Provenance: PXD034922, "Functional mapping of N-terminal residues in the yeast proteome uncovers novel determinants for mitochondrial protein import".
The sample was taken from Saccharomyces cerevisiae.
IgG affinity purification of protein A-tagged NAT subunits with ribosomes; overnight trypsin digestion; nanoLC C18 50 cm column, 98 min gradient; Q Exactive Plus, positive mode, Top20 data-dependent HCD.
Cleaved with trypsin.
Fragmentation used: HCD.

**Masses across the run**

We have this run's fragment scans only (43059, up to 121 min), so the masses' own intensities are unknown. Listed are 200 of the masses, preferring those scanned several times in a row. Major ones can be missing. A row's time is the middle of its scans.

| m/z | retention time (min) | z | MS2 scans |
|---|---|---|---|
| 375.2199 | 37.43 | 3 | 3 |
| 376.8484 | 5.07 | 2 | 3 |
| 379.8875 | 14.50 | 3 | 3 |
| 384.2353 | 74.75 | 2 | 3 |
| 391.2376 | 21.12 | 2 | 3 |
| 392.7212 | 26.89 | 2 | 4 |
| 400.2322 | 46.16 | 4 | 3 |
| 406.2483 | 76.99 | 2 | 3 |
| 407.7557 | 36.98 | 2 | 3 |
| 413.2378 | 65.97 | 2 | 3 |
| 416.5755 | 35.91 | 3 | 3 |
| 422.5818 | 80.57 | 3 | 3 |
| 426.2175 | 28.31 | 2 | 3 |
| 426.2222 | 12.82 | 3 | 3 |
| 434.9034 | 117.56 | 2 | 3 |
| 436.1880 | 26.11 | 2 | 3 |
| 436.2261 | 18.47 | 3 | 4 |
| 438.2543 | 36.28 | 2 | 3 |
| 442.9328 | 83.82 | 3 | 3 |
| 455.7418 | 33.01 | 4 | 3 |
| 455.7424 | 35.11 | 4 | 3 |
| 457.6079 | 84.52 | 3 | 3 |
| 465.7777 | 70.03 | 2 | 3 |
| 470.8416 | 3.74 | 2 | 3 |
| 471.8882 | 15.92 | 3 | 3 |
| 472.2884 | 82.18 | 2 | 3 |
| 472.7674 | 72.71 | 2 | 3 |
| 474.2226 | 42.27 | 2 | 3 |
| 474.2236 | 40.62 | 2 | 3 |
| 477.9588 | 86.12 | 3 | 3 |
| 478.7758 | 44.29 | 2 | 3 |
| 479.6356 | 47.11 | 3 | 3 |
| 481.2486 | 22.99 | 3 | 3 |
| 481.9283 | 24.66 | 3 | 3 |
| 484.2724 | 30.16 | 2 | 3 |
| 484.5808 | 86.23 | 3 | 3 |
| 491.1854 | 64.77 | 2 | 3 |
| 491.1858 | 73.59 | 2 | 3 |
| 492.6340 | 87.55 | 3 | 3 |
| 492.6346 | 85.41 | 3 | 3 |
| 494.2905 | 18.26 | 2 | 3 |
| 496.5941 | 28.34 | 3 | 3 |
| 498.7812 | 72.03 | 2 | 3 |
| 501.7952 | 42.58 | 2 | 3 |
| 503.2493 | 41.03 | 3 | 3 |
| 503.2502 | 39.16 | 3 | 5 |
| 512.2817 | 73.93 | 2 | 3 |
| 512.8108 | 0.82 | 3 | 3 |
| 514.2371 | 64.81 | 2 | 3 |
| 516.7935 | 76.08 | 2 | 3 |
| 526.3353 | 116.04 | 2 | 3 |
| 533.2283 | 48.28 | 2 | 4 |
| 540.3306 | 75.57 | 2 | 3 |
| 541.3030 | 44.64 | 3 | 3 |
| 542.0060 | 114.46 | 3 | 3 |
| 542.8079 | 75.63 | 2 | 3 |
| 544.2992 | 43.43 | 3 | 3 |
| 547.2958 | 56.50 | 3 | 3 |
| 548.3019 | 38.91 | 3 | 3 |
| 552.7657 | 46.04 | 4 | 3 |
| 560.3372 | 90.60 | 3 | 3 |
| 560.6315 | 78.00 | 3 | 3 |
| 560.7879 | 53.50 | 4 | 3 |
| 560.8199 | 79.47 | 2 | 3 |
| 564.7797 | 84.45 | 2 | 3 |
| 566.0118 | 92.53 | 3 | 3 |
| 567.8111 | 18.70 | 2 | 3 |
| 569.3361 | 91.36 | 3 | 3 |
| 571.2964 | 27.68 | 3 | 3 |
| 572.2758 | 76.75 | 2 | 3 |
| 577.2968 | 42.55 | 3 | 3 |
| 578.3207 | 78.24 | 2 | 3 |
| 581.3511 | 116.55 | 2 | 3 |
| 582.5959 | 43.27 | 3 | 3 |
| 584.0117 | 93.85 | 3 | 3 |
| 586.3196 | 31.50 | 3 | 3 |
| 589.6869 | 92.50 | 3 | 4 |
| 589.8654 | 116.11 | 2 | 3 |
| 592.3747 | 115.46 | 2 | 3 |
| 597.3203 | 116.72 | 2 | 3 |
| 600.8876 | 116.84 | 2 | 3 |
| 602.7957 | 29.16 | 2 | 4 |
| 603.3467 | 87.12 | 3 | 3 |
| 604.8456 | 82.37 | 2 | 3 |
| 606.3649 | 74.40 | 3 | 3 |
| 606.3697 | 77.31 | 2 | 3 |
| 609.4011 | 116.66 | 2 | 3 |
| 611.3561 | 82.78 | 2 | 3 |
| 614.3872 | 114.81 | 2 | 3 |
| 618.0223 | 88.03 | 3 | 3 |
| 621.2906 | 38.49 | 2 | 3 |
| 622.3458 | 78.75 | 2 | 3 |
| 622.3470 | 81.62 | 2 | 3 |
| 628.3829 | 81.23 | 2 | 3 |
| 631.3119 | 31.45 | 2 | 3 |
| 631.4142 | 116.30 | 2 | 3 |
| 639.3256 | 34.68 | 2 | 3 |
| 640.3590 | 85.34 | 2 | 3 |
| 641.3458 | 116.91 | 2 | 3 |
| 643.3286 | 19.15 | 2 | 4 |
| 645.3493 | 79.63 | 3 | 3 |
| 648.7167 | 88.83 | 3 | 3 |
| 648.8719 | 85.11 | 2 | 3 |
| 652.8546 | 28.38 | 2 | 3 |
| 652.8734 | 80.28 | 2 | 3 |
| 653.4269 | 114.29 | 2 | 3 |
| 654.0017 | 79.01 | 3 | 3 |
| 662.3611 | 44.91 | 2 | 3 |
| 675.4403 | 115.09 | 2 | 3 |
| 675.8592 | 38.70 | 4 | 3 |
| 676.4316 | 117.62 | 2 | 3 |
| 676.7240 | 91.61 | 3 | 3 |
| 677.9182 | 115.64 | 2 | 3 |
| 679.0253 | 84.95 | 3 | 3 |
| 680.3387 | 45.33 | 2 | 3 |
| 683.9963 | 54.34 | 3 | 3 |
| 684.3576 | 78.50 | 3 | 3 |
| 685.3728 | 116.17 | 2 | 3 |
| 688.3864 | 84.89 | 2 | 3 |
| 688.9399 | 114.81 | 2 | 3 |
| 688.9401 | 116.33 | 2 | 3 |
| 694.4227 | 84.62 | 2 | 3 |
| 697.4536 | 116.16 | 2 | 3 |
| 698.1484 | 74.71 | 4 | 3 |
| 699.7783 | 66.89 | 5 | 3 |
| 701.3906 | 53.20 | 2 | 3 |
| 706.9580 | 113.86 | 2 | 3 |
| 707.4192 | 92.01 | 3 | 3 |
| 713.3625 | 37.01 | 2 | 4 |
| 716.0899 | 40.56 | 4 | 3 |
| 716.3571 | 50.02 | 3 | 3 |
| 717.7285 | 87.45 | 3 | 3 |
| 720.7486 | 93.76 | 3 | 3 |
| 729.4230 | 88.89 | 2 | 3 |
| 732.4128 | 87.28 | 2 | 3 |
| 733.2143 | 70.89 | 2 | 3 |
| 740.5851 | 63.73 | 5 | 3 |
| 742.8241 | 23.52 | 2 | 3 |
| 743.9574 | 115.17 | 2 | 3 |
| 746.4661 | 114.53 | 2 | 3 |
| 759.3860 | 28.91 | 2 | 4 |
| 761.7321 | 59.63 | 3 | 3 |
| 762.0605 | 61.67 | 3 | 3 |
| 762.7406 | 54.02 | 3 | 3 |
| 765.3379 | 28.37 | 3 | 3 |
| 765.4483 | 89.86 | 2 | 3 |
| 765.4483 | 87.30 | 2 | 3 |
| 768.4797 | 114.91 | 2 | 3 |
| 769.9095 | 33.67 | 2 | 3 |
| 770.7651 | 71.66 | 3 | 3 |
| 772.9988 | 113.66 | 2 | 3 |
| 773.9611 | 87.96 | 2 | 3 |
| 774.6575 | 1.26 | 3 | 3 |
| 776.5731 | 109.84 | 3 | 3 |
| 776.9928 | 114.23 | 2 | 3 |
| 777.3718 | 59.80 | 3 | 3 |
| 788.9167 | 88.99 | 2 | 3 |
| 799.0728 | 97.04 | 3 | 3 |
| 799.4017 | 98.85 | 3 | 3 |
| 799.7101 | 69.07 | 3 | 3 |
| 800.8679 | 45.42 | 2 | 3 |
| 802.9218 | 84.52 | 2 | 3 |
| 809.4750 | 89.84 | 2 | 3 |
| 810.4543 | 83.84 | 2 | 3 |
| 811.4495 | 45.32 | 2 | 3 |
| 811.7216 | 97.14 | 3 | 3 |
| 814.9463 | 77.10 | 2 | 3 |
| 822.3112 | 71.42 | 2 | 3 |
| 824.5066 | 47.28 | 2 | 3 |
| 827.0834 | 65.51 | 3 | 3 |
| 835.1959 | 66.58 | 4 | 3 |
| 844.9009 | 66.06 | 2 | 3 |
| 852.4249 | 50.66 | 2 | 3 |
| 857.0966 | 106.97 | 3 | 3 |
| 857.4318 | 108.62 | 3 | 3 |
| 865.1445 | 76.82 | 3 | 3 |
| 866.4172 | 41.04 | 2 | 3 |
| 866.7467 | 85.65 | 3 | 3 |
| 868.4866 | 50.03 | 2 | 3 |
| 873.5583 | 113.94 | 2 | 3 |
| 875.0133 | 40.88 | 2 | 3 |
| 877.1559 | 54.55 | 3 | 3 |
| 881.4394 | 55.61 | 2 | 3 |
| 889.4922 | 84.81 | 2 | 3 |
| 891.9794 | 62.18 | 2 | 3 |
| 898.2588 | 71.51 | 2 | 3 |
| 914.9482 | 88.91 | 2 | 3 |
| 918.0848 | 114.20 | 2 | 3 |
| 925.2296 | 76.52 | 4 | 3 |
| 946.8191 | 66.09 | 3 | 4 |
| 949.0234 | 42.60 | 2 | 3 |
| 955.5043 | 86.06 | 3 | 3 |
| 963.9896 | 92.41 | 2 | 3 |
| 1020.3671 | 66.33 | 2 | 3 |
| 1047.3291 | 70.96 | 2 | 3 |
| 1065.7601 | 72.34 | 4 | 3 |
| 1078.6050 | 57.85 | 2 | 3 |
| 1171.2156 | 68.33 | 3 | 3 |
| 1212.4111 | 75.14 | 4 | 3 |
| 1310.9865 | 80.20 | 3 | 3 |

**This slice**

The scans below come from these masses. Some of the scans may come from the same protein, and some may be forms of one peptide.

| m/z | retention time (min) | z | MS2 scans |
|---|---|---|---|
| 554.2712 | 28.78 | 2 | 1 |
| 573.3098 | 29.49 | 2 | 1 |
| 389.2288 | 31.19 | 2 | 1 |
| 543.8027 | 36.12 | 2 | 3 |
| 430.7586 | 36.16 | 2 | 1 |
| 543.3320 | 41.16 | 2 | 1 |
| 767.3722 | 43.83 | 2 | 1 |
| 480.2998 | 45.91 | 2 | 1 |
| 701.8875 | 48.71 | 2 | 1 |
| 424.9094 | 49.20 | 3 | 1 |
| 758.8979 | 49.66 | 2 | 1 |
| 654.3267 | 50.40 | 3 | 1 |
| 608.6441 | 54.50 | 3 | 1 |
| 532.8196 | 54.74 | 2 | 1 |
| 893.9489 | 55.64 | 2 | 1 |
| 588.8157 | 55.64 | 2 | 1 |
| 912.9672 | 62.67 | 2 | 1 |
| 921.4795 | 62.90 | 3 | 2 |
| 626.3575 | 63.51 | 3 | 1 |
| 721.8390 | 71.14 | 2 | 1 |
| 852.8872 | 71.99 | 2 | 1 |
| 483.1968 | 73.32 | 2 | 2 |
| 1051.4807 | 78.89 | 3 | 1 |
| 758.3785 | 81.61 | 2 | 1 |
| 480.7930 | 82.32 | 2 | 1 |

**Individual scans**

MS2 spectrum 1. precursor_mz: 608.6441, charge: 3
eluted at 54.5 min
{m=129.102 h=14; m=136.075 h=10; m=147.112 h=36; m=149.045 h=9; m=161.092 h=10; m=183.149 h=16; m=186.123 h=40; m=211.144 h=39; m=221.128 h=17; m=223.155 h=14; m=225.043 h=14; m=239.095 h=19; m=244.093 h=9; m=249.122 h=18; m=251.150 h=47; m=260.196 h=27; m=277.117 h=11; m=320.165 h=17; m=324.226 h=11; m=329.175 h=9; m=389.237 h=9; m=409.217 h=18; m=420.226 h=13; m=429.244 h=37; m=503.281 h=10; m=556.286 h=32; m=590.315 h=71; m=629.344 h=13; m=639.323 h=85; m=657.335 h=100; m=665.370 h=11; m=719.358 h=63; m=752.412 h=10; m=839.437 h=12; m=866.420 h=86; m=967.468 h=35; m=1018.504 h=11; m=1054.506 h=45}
Peak labels: 657.335 b6; 866.420 y7; 639.323 b6-H2O; 590.315 y5; 719.358 y6; 251.150 b2; 1054.506 y9; 147.112 y1; 967.468 y8; 556.286 b5; 260.196 y2; 249.122 internal-FT; 409.217 b4; 320.165 b6-H2O++; 221.128 internal-FT-CO; 223.155 a2; 129.102 y1-H2O; 629.344 a6; 420.226 b8-H2O++; 839.437 b8-H2O; 277.117 internal-FE; 752.412 b7-H2O; 503.281 y4; 244.093 internal-NE; 389.237 y3; 329.175 b6++
Proposed sequence: HLASFTLSTFESNELK (confidence 99%)

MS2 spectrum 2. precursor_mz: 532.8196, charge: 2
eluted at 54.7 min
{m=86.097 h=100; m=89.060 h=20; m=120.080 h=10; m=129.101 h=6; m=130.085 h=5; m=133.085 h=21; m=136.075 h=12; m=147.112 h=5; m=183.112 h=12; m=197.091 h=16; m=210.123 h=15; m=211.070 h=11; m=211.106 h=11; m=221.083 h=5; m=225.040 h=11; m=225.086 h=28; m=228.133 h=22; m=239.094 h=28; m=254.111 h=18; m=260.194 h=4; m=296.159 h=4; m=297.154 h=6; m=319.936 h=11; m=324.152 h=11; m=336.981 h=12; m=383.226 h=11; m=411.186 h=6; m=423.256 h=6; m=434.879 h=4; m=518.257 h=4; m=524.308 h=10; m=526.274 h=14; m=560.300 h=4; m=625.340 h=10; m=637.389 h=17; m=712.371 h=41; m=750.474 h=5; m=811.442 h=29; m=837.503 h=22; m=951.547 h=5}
Peak labels: 86.097 imm(L/I); 837.503 y7; 228.133 b2; 637.389 y5; 210.123 b2-H2O; 136.075 imm(Y); 211.106 b2-NH3; 524.308 y4; 423.256 y3; 297.154 b3-H2O; 129.101 y1-H2O; 147.112 y1; 951.547 y8; 750.474 y6; 130.085 y1-NH3; 260.194 y2
Proposed sequence: LNSLLTYIK (confidence 99%)

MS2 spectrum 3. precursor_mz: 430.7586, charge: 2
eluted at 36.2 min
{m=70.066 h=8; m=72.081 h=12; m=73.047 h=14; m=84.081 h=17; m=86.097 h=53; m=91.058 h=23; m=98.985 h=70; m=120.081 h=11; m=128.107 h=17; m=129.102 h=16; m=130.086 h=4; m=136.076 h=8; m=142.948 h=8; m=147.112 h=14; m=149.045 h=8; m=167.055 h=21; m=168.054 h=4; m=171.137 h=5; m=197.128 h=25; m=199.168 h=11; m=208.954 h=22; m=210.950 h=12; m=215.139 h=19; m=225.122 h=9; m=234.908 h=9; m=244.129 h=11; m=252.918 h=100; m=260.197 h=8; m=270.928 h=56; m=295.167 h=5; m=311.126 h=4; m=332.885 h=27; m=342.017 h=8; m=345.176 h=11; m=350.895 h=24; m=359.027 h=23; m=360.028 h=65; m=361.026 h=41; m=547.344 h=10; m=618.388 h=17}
Peak labels: 86.097 imm(L/I); 215.139 a2; 84.081 imm(K-NH3); 618.388 y6; 129.102 y1-H2O; 147.112 y1; 547.344 y5; 225.122 b2-H2O; 260.197 y2; 130.086 y1-NH3
Proposed sequence: ELASSILK (confidence 98%)

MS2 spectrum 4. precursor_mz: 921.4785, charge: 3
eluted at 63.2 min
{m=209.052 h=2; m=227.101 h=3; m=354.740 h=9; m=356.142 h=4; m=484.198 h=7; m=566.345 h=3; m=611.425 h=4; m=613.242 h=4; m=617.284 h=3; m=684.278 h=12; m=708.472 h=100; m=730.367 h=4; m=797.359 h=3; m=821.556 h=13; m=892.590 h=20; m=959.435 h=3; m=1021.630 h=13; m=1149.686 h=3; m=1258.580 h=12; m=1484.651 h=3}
Peak labels: 708.472 y6; 892.590 y8; 1021.630 y9; 821.556 y7; 684.278 internal-PEEQEA; 1258.580 b12; 354.740 y6++; 484.198 internal-PEEQ; 730.367 b7; 356.142 internal-PEE; 611.425 y5; 613.242 internal-PEEQE; 566.345 y10-H2O++; 617.284 b6; 1149.686 y10; 959.435 b9; 227.101 internal-PE
Proposed sequence: SNKDATINDIDAPEEQEAIPPLLLR (confidence 90%)

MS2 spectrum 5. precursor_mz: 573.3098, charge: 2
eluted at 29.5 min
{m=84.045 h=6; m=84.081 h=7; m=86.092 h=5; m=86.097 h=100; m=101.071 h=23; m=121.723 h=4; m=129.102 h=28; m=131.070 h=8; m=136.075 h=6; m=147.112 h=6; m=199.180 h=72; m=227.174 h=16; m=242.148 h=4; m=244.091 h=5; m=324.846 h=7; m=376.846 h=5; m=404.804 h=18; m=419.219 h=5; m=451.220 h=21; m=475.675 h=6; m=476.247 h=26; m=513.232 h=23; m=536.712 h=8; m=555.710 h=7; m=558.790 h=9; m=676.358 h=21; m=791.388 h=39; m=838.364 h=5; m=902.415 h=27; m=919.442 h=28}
Peak labels: 86.097 imm(L/I); 199.180 a2; 791.388 y8; 919.442 y9; 129.102 y1-H2O; 902.415 y9-NH3; 476.247 y5; 101.071 imm(Q); 676.358 y7; 451.220 y9-H2O++; 227.174 b2; 84.081 imm(K-NH3); 84.045 imm(Q-NH3); 147.112 y1; 419.219 y4; 244.091 internal-QD; 242.148 internal-LQ
Proposed sequence: LLQDSLGGNTK (confidence 99%)

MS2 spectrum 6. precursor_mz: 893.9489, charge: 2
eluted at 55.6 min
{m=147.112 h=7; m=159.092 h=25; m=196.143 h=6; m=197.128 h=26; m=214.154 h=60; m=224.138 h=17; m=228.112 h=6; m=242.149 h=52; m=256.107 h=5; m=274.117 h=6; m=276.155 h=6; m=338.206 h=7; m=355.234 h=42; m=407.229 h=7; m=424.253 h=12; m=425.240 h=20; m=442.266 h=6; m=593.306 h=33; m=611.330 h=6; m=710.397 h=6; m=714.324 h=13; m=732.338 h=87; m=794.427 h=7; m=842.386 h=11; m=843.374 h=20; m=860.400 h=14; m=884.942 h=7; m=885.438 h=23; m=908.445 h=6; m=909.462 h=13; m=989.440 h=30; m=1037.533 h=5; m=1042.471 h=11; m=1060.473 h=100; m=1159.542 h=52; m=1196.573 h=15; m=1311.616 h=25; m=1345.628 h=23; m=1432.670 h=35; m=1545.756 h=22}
Peak labels: 1060.473 y9; 732.338 y6; 214.154 a2; 1159.542 y10; 242.149 b2; 355.234 b3; 1432.670 y12; 989.440 y8; 159.092 imm(W); 885.438 precursor-NH3++; 1345.628 y11; 1545.756 y13; 425.240 b4-NH3; 843.374 y7-NH3; 224.138 b2-H2O; 860.400 y7; 714.324 y6-H2O; 424.253 b4-H2O; 842.386 y7-H2O; 1042.471 y9-H2O; 147.112 y1; 338.206 b3-NH3; 884.942 precursor-H2O++; 442.266 b4; 274.117 internal-SW; 276.155 y2; 1037.533 b9-H2O; 256.107 internal-SW-H2O
Proposed sequence: QLLSWVAEQPTEEEK (confidence 99%)

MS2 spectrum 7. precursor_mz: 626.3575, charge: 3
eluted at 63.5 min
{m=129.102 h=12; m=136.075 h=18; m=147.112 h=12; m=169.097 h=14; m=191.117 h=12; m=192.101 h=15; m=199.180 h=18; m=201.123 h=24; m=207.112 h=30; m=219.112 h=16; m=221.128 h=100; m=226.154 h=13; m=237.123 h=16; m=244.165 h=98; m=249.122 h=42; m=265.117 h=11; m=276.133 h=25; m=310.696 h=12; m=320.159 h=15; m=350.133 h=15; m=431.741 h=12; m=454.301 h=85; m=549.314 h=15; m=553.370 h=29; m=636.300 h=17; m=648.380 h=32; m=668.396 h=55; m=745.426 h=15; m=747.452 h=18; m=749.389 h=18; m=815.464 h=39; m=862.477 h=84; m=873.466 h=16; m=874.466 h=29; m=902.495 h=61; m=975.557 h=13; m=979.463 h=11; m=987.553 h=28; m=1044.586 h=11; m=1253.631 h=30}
Peak labels: 244.165 y2; 454.301 y4; 862.477 b8; 902.495 y8; 668.396 y6; 815.464 y7; 648.380 b6; 553.370 y5; 201.123 internal-IS; 199.180 a2; 747.452 b7; 549.314 b5; 350.133 internal-SFD; 226.154 y2-H2O; 975.557 b9; 129.102 y1-H2O; 147.112 y1; 431.741 b8++; 1044.586 b10-H2O
Proposed sequence: ILGHQVVDISFDVPLPK (confidence 99%)

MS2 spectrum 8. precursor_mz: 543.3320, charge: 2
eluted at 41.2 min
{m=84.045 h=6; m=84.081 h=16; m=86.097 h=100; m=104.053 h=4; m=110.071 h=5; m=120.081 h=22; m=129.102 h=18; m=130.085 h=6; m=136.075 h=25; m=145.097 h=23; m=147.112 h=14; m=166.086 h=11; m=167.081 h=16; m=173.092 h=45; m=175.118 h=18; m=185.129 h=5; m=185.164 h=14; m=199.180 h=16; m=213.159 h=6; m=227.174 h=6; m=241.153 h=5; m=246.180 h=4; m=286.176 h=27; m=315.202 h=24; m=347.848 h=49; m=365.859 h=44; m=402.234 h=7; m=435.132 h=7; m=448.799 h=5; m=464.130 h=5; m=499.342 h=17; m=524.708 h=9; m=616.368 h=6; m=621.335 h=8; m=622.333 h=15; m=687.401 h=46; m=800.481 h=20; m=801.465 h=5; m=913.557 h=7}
Peak labels: 86.097 imm(L/I); 687.401 y7; 173.092 b2; 286.176 b3; 315.202 y3; 145.097 a2; 800.481 y8; 129.102 y1-H2O; 199.180 internal-LI-CO; 84.081 imm(K-NH3); 147.112 y1; 402.234 y4; 130.085 y1-NH3; 227.174 internal-LI; 616.368 y6; 185.129 internal-AL
Proposed sequence: TALIATISPAK (confidence 99%)

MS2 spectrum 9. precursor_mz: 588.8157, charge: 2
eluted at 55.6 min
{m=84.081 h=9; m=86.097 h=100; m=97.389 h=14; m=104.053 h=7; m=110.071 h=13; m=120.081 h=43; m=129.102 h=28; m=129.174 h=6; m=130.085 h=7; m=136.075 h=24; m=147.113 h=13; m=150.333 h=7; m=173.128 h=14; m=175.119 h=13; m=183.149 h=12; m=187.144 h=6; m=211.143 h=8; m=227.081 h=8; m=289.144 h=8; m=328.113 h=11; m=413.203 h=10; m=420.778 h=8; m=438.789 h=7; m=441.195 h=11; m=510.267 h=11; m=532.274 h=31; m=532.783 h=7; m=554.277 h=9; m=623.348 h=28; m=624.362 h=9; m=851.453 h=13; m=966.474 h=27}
Peak labels: 86.097 imm(L/I); 120.081 imm(F); 532.274 y9++; 623.348 y5; 966.474 y8; 175.119 y1; 851.453 y7; 183.149 a2; 441.195 b4; 328.113 internal-PDD; 510.267 y4; 413.203 a4; 554.277 b5; 211.143 b2
Proposed sequence: LPDDIIFTSR (confidence 99%)

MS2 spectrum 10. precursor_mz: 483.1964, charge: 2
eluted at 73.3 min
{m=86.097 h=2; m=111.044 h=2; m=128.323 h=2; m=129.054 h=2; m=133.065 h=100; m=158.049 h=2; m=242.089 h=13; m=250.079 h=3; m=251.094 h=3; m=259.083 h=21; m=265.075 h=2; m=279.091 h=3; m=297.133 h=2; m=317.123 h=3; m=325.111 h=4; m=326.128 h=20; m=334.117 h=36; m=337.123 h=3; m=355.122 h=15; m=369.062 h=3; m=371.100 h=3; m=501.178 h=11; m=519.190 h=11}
Peak labels: none
Proposed sequence: no confident match

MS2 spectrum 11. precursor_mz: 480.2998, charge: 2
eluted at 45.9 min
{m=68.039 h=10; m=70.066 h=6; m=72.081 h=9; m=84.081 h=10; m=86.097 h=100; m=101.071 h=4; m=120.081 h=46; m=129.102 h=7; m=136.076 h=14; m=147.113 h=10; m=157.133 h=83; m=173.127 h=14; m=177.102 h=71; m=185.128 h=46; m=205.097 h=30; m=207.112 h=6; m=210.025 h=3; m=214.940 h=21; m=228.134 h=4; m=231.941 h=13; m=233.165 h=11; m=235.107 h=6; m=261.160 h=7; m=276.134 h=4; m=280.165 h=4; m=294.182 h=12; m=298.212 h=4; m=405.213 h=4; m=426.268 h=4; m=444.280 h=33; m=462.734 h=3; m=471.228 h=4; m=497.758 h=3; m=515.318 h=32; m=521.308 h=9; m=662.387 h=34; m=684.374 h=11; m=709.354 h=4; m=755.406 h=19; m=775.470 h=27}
Peak labels: 86.097 imm(L/I); 157.133 a2; 185.128 b2; 120.081 imm(F); 662.387 y6; 444.280 y4; 515.318 y5; 775.470 y7; 233.165 internal-IF-CO; 84.081 imm(K-NH3); 147.113 y1; 72.081 imm(V); 129.102 y1-H2O; 261.160 internal-IF; 70.066 imm(P); 426.268 y4-H2O; 298.212 b3
Proposed sequence: AIIFAPTVK (confidence 99%)
Apparently also in the isolation window: GFAYVQFK (2+), giving 205.097 b2; 276.134 b3; 294.182 y2; 521.308 y4; 684.374 y5; 755.406 y6

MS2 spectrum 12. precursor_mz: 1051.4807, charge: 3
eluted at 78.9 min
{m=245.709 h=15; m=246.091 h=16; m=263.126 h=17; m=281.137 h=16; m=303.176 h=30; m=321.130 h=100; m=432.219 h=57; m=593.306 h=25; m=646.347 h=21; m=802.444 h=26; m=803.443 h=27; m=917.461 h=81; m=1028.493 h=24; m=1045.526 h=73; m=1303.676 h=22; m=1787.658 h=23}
Peak labels: 917.461 y8; 1045.526 y9; 432.219 y3; 303.176 y2; 803.443 y7 isotope; 802.444 y7; 1028.493 y9-NH3; 646.347 y5; 246.091 b2
Proposed sequence: MNPYLSEFPSNMFYEGSLQN[Deamidated]GVTIEQR (confidence 85%)

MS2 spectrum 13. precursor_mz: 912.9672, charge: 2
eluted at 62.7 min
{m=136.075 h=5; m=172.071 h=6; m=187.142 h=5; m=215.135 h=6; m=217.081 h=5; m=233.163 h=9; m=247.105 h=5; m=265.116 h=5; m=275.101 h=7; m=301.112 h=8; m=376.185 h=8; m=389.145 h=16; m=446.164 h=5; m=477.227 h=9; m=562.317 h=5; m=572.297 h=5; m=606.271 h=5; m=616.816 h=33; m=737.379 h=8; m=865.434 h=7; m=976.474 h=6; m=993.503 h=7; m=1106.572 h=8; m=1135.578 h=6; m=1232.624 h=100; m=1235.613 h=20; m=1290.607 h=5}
Peak labels: 1235.613 y10; 233.163 a2; 477.227 b4; 737.379 y6; 1106.572 y9; 376.185 b3; 993.503 y8; 865.434 y7; 976.474 y8-NH3; 572.297 b5-H2O; 136.075 imm(Y)
Proposed sequence: LFDTLELQQNDYVVK (confidence 90%)

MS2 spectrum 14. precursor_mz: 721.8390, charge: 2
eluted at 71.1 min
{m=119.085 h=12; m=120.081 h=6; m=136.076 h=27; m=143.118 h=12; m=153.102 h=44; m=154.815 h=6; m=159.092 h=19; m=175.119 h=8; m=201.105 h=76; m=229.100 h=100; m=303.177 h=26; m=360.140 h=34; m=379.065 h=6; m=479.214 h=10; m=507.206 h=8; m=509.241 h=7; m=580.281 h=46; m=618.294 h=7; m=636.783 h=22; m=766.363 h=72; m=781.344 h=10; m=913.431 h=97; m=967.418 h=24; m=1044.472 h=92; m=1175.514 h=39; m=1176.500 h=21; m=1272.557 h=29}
Peak labels: 229.100 internal-PM; 913.431 y7; 1044.472 y8; 201.105 internal-PM-CO; 766.363 y6; 580.281 y5; 153.102 b2-H2O; 1175.514 y9; 360.140 internal-PMM; 1272.557 y10; 136.076 imm(Y); 636.783 y10++; 159.092 imm(W); 143.118 a2; 175.119 y1; 507.206 internal-PMMF; 509.241 y4; 120.081 imm(F)
Proposed sequence: GIPMMFWANYGR (confidence 99%)

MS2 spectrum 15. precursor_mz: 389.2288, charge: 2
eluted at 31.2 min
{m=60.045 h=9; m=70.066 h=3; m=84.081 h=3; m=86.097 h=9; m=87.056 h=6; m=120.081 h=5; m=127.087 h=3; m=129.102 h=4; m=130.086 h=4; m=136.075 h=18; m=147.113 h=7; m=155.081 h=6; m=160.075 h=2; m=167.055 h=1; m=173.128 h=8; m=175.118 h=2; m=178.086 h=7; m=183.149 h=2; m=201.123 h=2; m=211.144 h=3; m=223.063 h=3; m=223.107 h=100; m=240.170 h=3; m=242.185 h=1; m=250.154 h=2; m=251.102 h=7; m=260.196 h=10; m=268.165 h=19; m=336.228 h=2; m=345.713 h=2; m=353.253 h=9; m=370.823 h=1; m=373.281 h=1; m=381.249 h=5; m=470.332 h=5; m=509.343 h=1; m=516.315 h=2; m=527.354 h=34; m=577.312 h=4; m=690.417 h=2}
Peak labels: 223.107 a2; 527.354 y5; 268.165 internal-GPL; 136.075 imm(Y); 260.196 y2; 86.097 imm(L/I); 60.045 a1; 147.113 y1; 251.102 b2; 155.081 internal-GP; 470.332 y4; 381.249 internal-GPLI; 129.102 y1-H2O; 130.086 y1-NH3; 84.081 imm(K-NH3); 211.144 internal-PL; 127.087 internal-GP-CO; 70.066 imm(P); 345.713 y6++; 183.149 internal-PL-CO; 690.417 y6; 242.185 y2-H2O; 373.281 y3
Proposed sequence: SYGPLIK (confidence 99%)

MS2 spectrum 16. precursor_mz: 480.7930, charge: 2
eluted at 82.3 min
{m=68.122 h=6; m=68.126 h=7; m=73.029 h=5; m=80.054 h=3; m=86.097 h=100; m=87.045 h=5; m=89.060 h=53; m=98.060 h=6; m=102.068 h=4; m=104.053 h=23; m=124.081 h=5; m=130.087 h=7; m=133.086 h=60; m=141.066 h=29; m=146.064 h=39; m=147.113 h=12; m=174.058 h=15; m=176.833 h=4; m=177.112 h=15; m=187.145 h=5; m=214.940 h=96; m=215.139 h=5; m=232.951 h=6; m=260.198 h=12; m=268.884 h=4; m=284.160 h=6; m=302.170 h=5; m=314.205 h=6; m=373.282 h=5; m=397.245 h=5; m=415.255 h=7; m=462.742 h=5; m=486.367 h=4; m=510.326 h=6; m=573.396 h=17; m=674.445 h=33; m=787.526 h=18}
Peak labels: 86.097 imm(L/I); 146.064 a1; 674.445 y6; 104.053 imm(M); 787.526 y7; 573.396 y5; 174.058 b1; 260.198 y2; 147.113 y1; 130.087 y1-NH3; 415.255 internal-LTSI; 284.160 internal-LTS-H2O; 314.205 internal-SIL; 302.170 internal-LTS; 373.282 y3; 187.145 internal-LT-CO; 215.139 internal-LT; 486.367 y4
Proposed sequence: [Acetyl]-MLTSILIK (confidence 99%)

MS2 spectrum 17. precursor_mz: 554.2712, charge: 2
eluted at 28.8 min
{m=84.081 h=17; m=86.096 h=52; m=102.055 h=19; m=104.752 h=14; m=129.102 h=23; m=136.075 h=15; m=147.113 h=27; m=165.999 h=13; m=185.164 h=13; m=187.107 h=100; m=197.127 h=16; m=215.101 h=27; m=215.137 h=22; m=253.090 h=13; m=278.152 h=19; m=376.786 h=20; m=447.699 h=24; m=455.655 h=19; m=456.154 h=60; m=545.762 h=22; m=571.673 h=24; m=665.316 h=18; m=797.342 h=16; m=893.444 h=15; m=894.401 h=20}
Peak labels: 187.107 a2; 147.113 y1; 215.101 b2; 129.102 y1-H2O; 545.762 precursor-NH3++; 102.055 imm(E); 278.152 y2; 665.316 y6; 84.081 imm(K-NH3); 893.444 y8
Proposed sequence: DVEVNTTAMK (confidence 90%)

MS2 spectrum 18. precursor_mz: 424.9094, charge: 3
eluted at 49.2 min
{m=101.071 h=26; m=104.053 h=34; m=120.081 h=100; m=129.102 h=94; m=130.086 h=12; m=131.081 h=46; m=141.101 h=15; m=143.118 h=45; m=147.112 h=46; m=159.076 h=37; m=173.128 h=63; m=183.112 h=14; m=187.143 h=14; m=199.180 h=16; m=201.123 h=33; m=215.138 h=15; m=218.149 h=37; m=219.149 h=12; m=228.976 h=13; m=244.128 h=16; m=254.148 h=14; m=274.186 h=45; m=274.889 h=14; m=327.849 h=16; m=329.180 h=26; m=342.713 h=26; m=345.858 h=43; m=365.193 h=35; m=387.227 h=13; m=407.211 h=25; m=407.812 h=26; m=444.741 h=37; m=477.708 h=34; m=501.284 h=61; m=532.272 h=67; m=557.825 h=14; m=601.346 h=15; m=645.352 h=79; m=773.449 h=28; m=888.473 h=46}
Peak labels: 645.352 y5; 532.272 y4; 501.284 y8++; 131.081 a2; 888.473 y7; 274.186 y2; 159.076 b2; 444.741 y7++; 773.449 y6; 601.346 y10++; 254.148 b3-H2O; 557.825 y9++; 387.227 y6++
Proposed sequence: ASLLDKIEEVR (confidence 99%)

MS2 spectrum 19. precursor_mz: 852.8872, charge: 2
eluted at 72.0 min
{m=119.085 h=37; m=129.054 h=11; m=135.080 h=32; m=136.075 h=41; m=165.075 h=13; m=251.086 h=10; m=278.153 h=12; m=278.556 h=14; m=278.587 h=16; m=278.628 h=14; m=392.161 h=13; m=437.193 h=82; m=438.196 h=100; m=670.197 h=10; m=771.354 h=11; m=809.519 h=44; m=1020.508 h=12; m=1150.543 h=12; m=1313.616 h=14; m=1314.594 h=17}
Peak labels: 136.075 imm(Y); 1313.616 y10; 392.161 b3; 1150.543 y9; 278.153 y2; 771.354 y12++
Proposed sequence: YPMYMQLEEELMK (confidence 90%)

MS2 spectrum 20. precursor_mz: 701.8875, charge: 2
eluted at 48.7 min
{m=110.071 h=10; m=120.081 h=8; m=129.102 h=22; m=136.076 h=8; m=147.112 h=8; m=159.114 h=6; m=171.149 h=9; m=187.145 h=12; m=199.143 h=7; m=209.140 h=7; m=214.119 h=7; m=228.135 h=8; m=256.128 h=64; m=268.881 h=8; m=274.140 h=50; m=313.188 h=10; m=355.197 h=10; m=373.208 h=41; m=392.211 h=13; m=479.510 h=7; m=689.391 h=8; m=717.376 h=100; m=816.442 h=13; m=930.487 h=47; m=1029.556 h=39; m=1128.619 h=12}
Peak labels: 717.376 y7; 256.128 b3-H2O; 274.140 b3; 930.487 y9; 373.208 b4; 1029.556 y10; 129.102 y1-H2O; 816.442 y8; 392.211 y4; 1128.619 y11; 355.197 b4-H2O; 313.188 internal-VVN; 171.149 internal-VV-CO; 147.112 y1; 214.119 internal-VN; 199.143 internal-VV
Proposed sequence: SSVVVNVPDITGSK picked at isotope +1 (confidence 99%)

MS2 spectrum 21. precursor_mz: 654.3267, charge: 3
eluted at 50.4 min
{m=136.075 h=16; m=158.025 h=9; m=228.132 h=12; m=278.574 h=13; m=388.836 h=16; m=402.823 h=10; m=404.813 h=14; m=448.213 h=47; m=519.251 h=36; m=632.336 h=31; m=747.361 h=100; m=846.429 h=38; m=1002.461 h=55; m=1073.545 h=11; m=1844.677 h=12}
Peak labels: 747.361 y7; 1002.461 b10; 448.213 y4; 846.429 y8; 519.251 y5; 632.336 y6; 136.075 imm(Y); 228.132 internal-LN
Proposed sequence: TGAHSYGTLNLVDLAGSER (confidence 90%)

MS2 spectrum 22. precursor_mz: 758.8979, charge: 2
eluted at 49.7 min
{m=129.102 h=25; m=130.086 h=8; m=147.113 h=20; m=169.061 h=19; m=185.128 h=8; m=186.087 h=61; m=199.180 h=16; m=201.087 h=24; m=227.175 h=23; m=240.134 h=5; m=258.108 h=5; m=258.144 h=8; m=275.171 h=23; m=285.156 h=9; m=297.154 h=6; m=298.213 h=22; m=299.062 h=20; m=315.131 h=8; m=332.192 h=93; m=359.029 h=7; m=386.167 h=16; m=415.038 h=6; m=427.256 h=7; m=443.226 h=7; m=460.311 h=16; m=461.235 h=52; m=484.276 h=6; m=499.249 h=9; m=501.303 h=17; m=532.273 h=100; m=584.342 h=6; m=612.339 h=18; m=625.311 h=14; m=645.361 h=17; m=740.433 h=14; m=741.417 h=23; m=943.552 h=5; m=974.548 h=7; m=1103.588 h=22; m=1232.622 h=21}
Peak labels: 186.087 b2; 129.102 y1-H2O; 1103.588 y10; 1232.622 y11; 147.113 y1; 169.061 b2-NH3; 460.311 y4; 285.156 b3; 315.131 internal-ENA; 130.086 y1-NH3; 974.548 y9
Proposed sequence: GQVEESENAISLLK (confidence 90%)

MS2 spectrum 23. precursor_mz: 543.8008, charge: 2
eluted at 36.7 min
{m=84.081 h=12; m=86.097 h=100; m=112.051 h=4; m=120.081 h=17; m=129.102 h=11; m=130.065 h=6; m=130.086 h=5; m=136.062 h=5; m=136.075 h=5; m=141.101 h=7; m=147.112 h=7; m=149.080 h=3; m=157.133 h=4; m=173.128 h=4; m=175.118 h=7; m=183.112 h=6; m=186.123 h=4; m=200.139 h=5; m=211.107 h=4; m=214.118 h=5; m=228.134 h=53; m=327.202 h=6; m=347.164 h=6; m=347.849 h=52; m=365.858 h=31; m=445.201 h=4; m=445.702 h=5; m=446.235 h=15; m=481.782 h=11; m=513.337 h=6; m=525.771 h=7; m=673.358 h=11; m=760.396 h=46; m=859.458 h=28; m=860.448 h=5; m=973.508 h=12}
Peak labels: 86.097 imm(L/I); 228.134 b2; 760.396 y7; 859.458 y8; 446.235 y4; 973.508 y9; 673.358 y6; 175.118 y1; 347.164 y3; 327.202 b3; 200.139 a2; 214.118 internal-NV; 186.123 internal-NV-CO; 211.107 b2-NH3
Proposed sequence: INVSQVVGDR (confidence 99%)

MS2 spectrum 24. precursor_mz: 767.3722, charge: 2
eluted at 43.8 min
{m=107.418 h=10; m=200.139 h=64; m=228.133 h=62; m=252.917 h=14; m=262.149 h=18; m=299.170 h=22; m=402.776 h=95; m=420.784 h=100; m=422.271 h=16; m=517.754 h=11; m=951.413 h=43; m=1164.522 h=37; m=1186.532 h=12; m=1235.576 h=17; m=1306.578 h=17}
Peak labels: 200.139 a2; 228.133 b2; 951.413 y8; 1164.522 y11; 299.170 b3; 262.149 y2; 1235.576 y12
Proposed sequence: NIAAGGVSMNELDSR (confidence 90%)

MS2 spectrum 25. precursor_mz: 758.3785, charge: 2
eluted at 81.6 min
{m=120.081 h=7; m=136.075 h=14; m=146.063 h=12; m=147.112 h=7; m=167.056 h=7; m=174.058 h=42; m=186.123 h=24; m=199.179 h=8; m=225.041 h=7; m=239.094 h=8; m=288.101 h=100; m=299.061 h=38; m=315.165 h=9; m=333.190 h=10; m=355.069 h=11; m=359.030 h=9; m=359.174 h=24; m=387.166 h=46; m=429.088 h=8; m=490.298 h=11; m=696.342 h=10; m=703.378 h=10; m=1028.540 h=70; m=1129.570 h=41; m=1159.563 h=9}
Peak labels: 288.101 b2; 1028.540 y8; 387.166 b3; 174.058 b1; 1129.570 y9; 359.174 a3; 146.063 a1; 333.190 y2; 703.378 y5; 315.165 internal-NVT; 147.112 y1
Proposed sequence: [Acetyl]-MNVTPLDELQWK (confidence 99%)

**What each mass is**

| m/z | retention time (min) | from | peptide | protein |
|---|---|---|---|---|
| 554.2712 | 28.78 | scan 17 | DVEVNTTAMK | KIN1 |
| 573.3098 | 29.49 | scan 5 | LLQDSLGGNTK | CIN8 |
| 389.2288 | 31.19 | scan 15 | SYGPLIK | NAM7 |
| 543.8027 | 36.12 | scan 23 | INVSQVVGDR | KAR3 |
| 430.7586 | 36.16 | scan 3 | ELASSILK | KIN1 |
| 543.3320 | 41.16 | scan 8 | TALIATISPAK | CIN8 |
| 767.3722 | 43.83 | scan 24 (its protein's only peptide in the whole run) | NIAAGGVSMNELDSR | SCC4 (rests on one peptide) |
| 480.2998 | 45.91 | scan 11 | AIIFAPTVK | MSS116 |
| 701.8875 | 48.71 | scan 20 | SSVVVNVPDITGSK picked at isotope +1 | CIN8 |
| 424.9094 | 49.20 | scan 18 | ASLLDKIEEVR | KAR3 |
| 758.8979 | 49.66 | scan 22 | GQVEESENAISLLK | CIN8 |
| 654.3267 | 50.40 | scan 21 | TGAHSYGTLNLVDLAGSER | KAR3 |
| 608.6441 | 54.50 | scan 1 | HLASFTLSTFESNELK | NAM7 |
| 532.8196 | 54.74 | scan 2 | LNSLLTYIK | SMC4 |
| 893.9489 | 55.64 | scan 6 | QLLSWVAEQPTEEEK | NAM7 |
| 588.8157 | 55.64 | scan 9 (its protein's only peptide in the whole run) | LPDDIIFTSR | APC1 (rests on one peptide) |
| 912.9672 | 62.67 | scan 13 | LFDTLELQQNDYVVK | CIN8 |
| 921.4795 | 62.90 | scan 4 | SNKDATINDIDAPEEQEAIPPLLLR | NAM7 |
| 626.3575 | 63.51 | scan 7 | ILGHQVVDISFDVPLPK | NAM7 |
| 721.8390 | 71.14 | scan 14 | GIPMMFWANYGR | NAM7 |
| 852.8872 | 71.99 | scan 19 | YPMYMQLEEELMK | MED6 |
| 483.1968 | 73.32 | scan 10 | unassigned | - |
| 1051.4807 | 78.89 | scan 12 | MNPYLSEFPSNMFYEGSLQN[Deamidated]GVTIEQR | NAM7 |
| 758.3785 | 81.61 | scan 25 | [Acetyl]-MNVTPLDELQWK | MED6 |
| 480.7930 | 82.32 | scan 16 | [Acetyl]-MLTSILIK | MSS116 |

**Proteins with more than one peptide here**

- Scans 1, 4, 6, 7, 12, 14 and 15: 7 peptides of ATP-dependent helicase NAM7 (NAM7, P30771). These scans cover residues 173-187, 207-231, 241-247, 277-292, 383-399, 640-666 and 679-690 of its 971 residues.
- Scans 3 and 17: 2 peptides of Serine/threonine protein kinase KIN1 (KIN1, P13185). These scans cover residues 539-548 and 1053-1060 of its 1064 residues.
- Scans 5, 8, 13, 20 and 22: 5 peptides of Kinesin-like protein CIN8 (CIN8, P27895). These scans cover residues 55-68, 163-177, 437-458 and 865-878 of its 1000 residues.
- Scans 11 and 16: 2 peptides of ATP-dependent RNA helicase MSS116, mitochondrial (MSS116, P15424). These scans cover residues 1-8 and 376-384 of its 664 residues.
- Scans 18, 21 and 23: 3 peptides of Kinesin-like protein KAR3 (KAR3, P17119). These scans cover residues 221-231 and 614-642 of its 729 residues.
- Scans 19 and 25: 2 peptides of Mediator of RNA polymerase II transcription subunit 6 (MED6, P38782). These scans cover residues 1-12 and 97-109 of its 295 residues.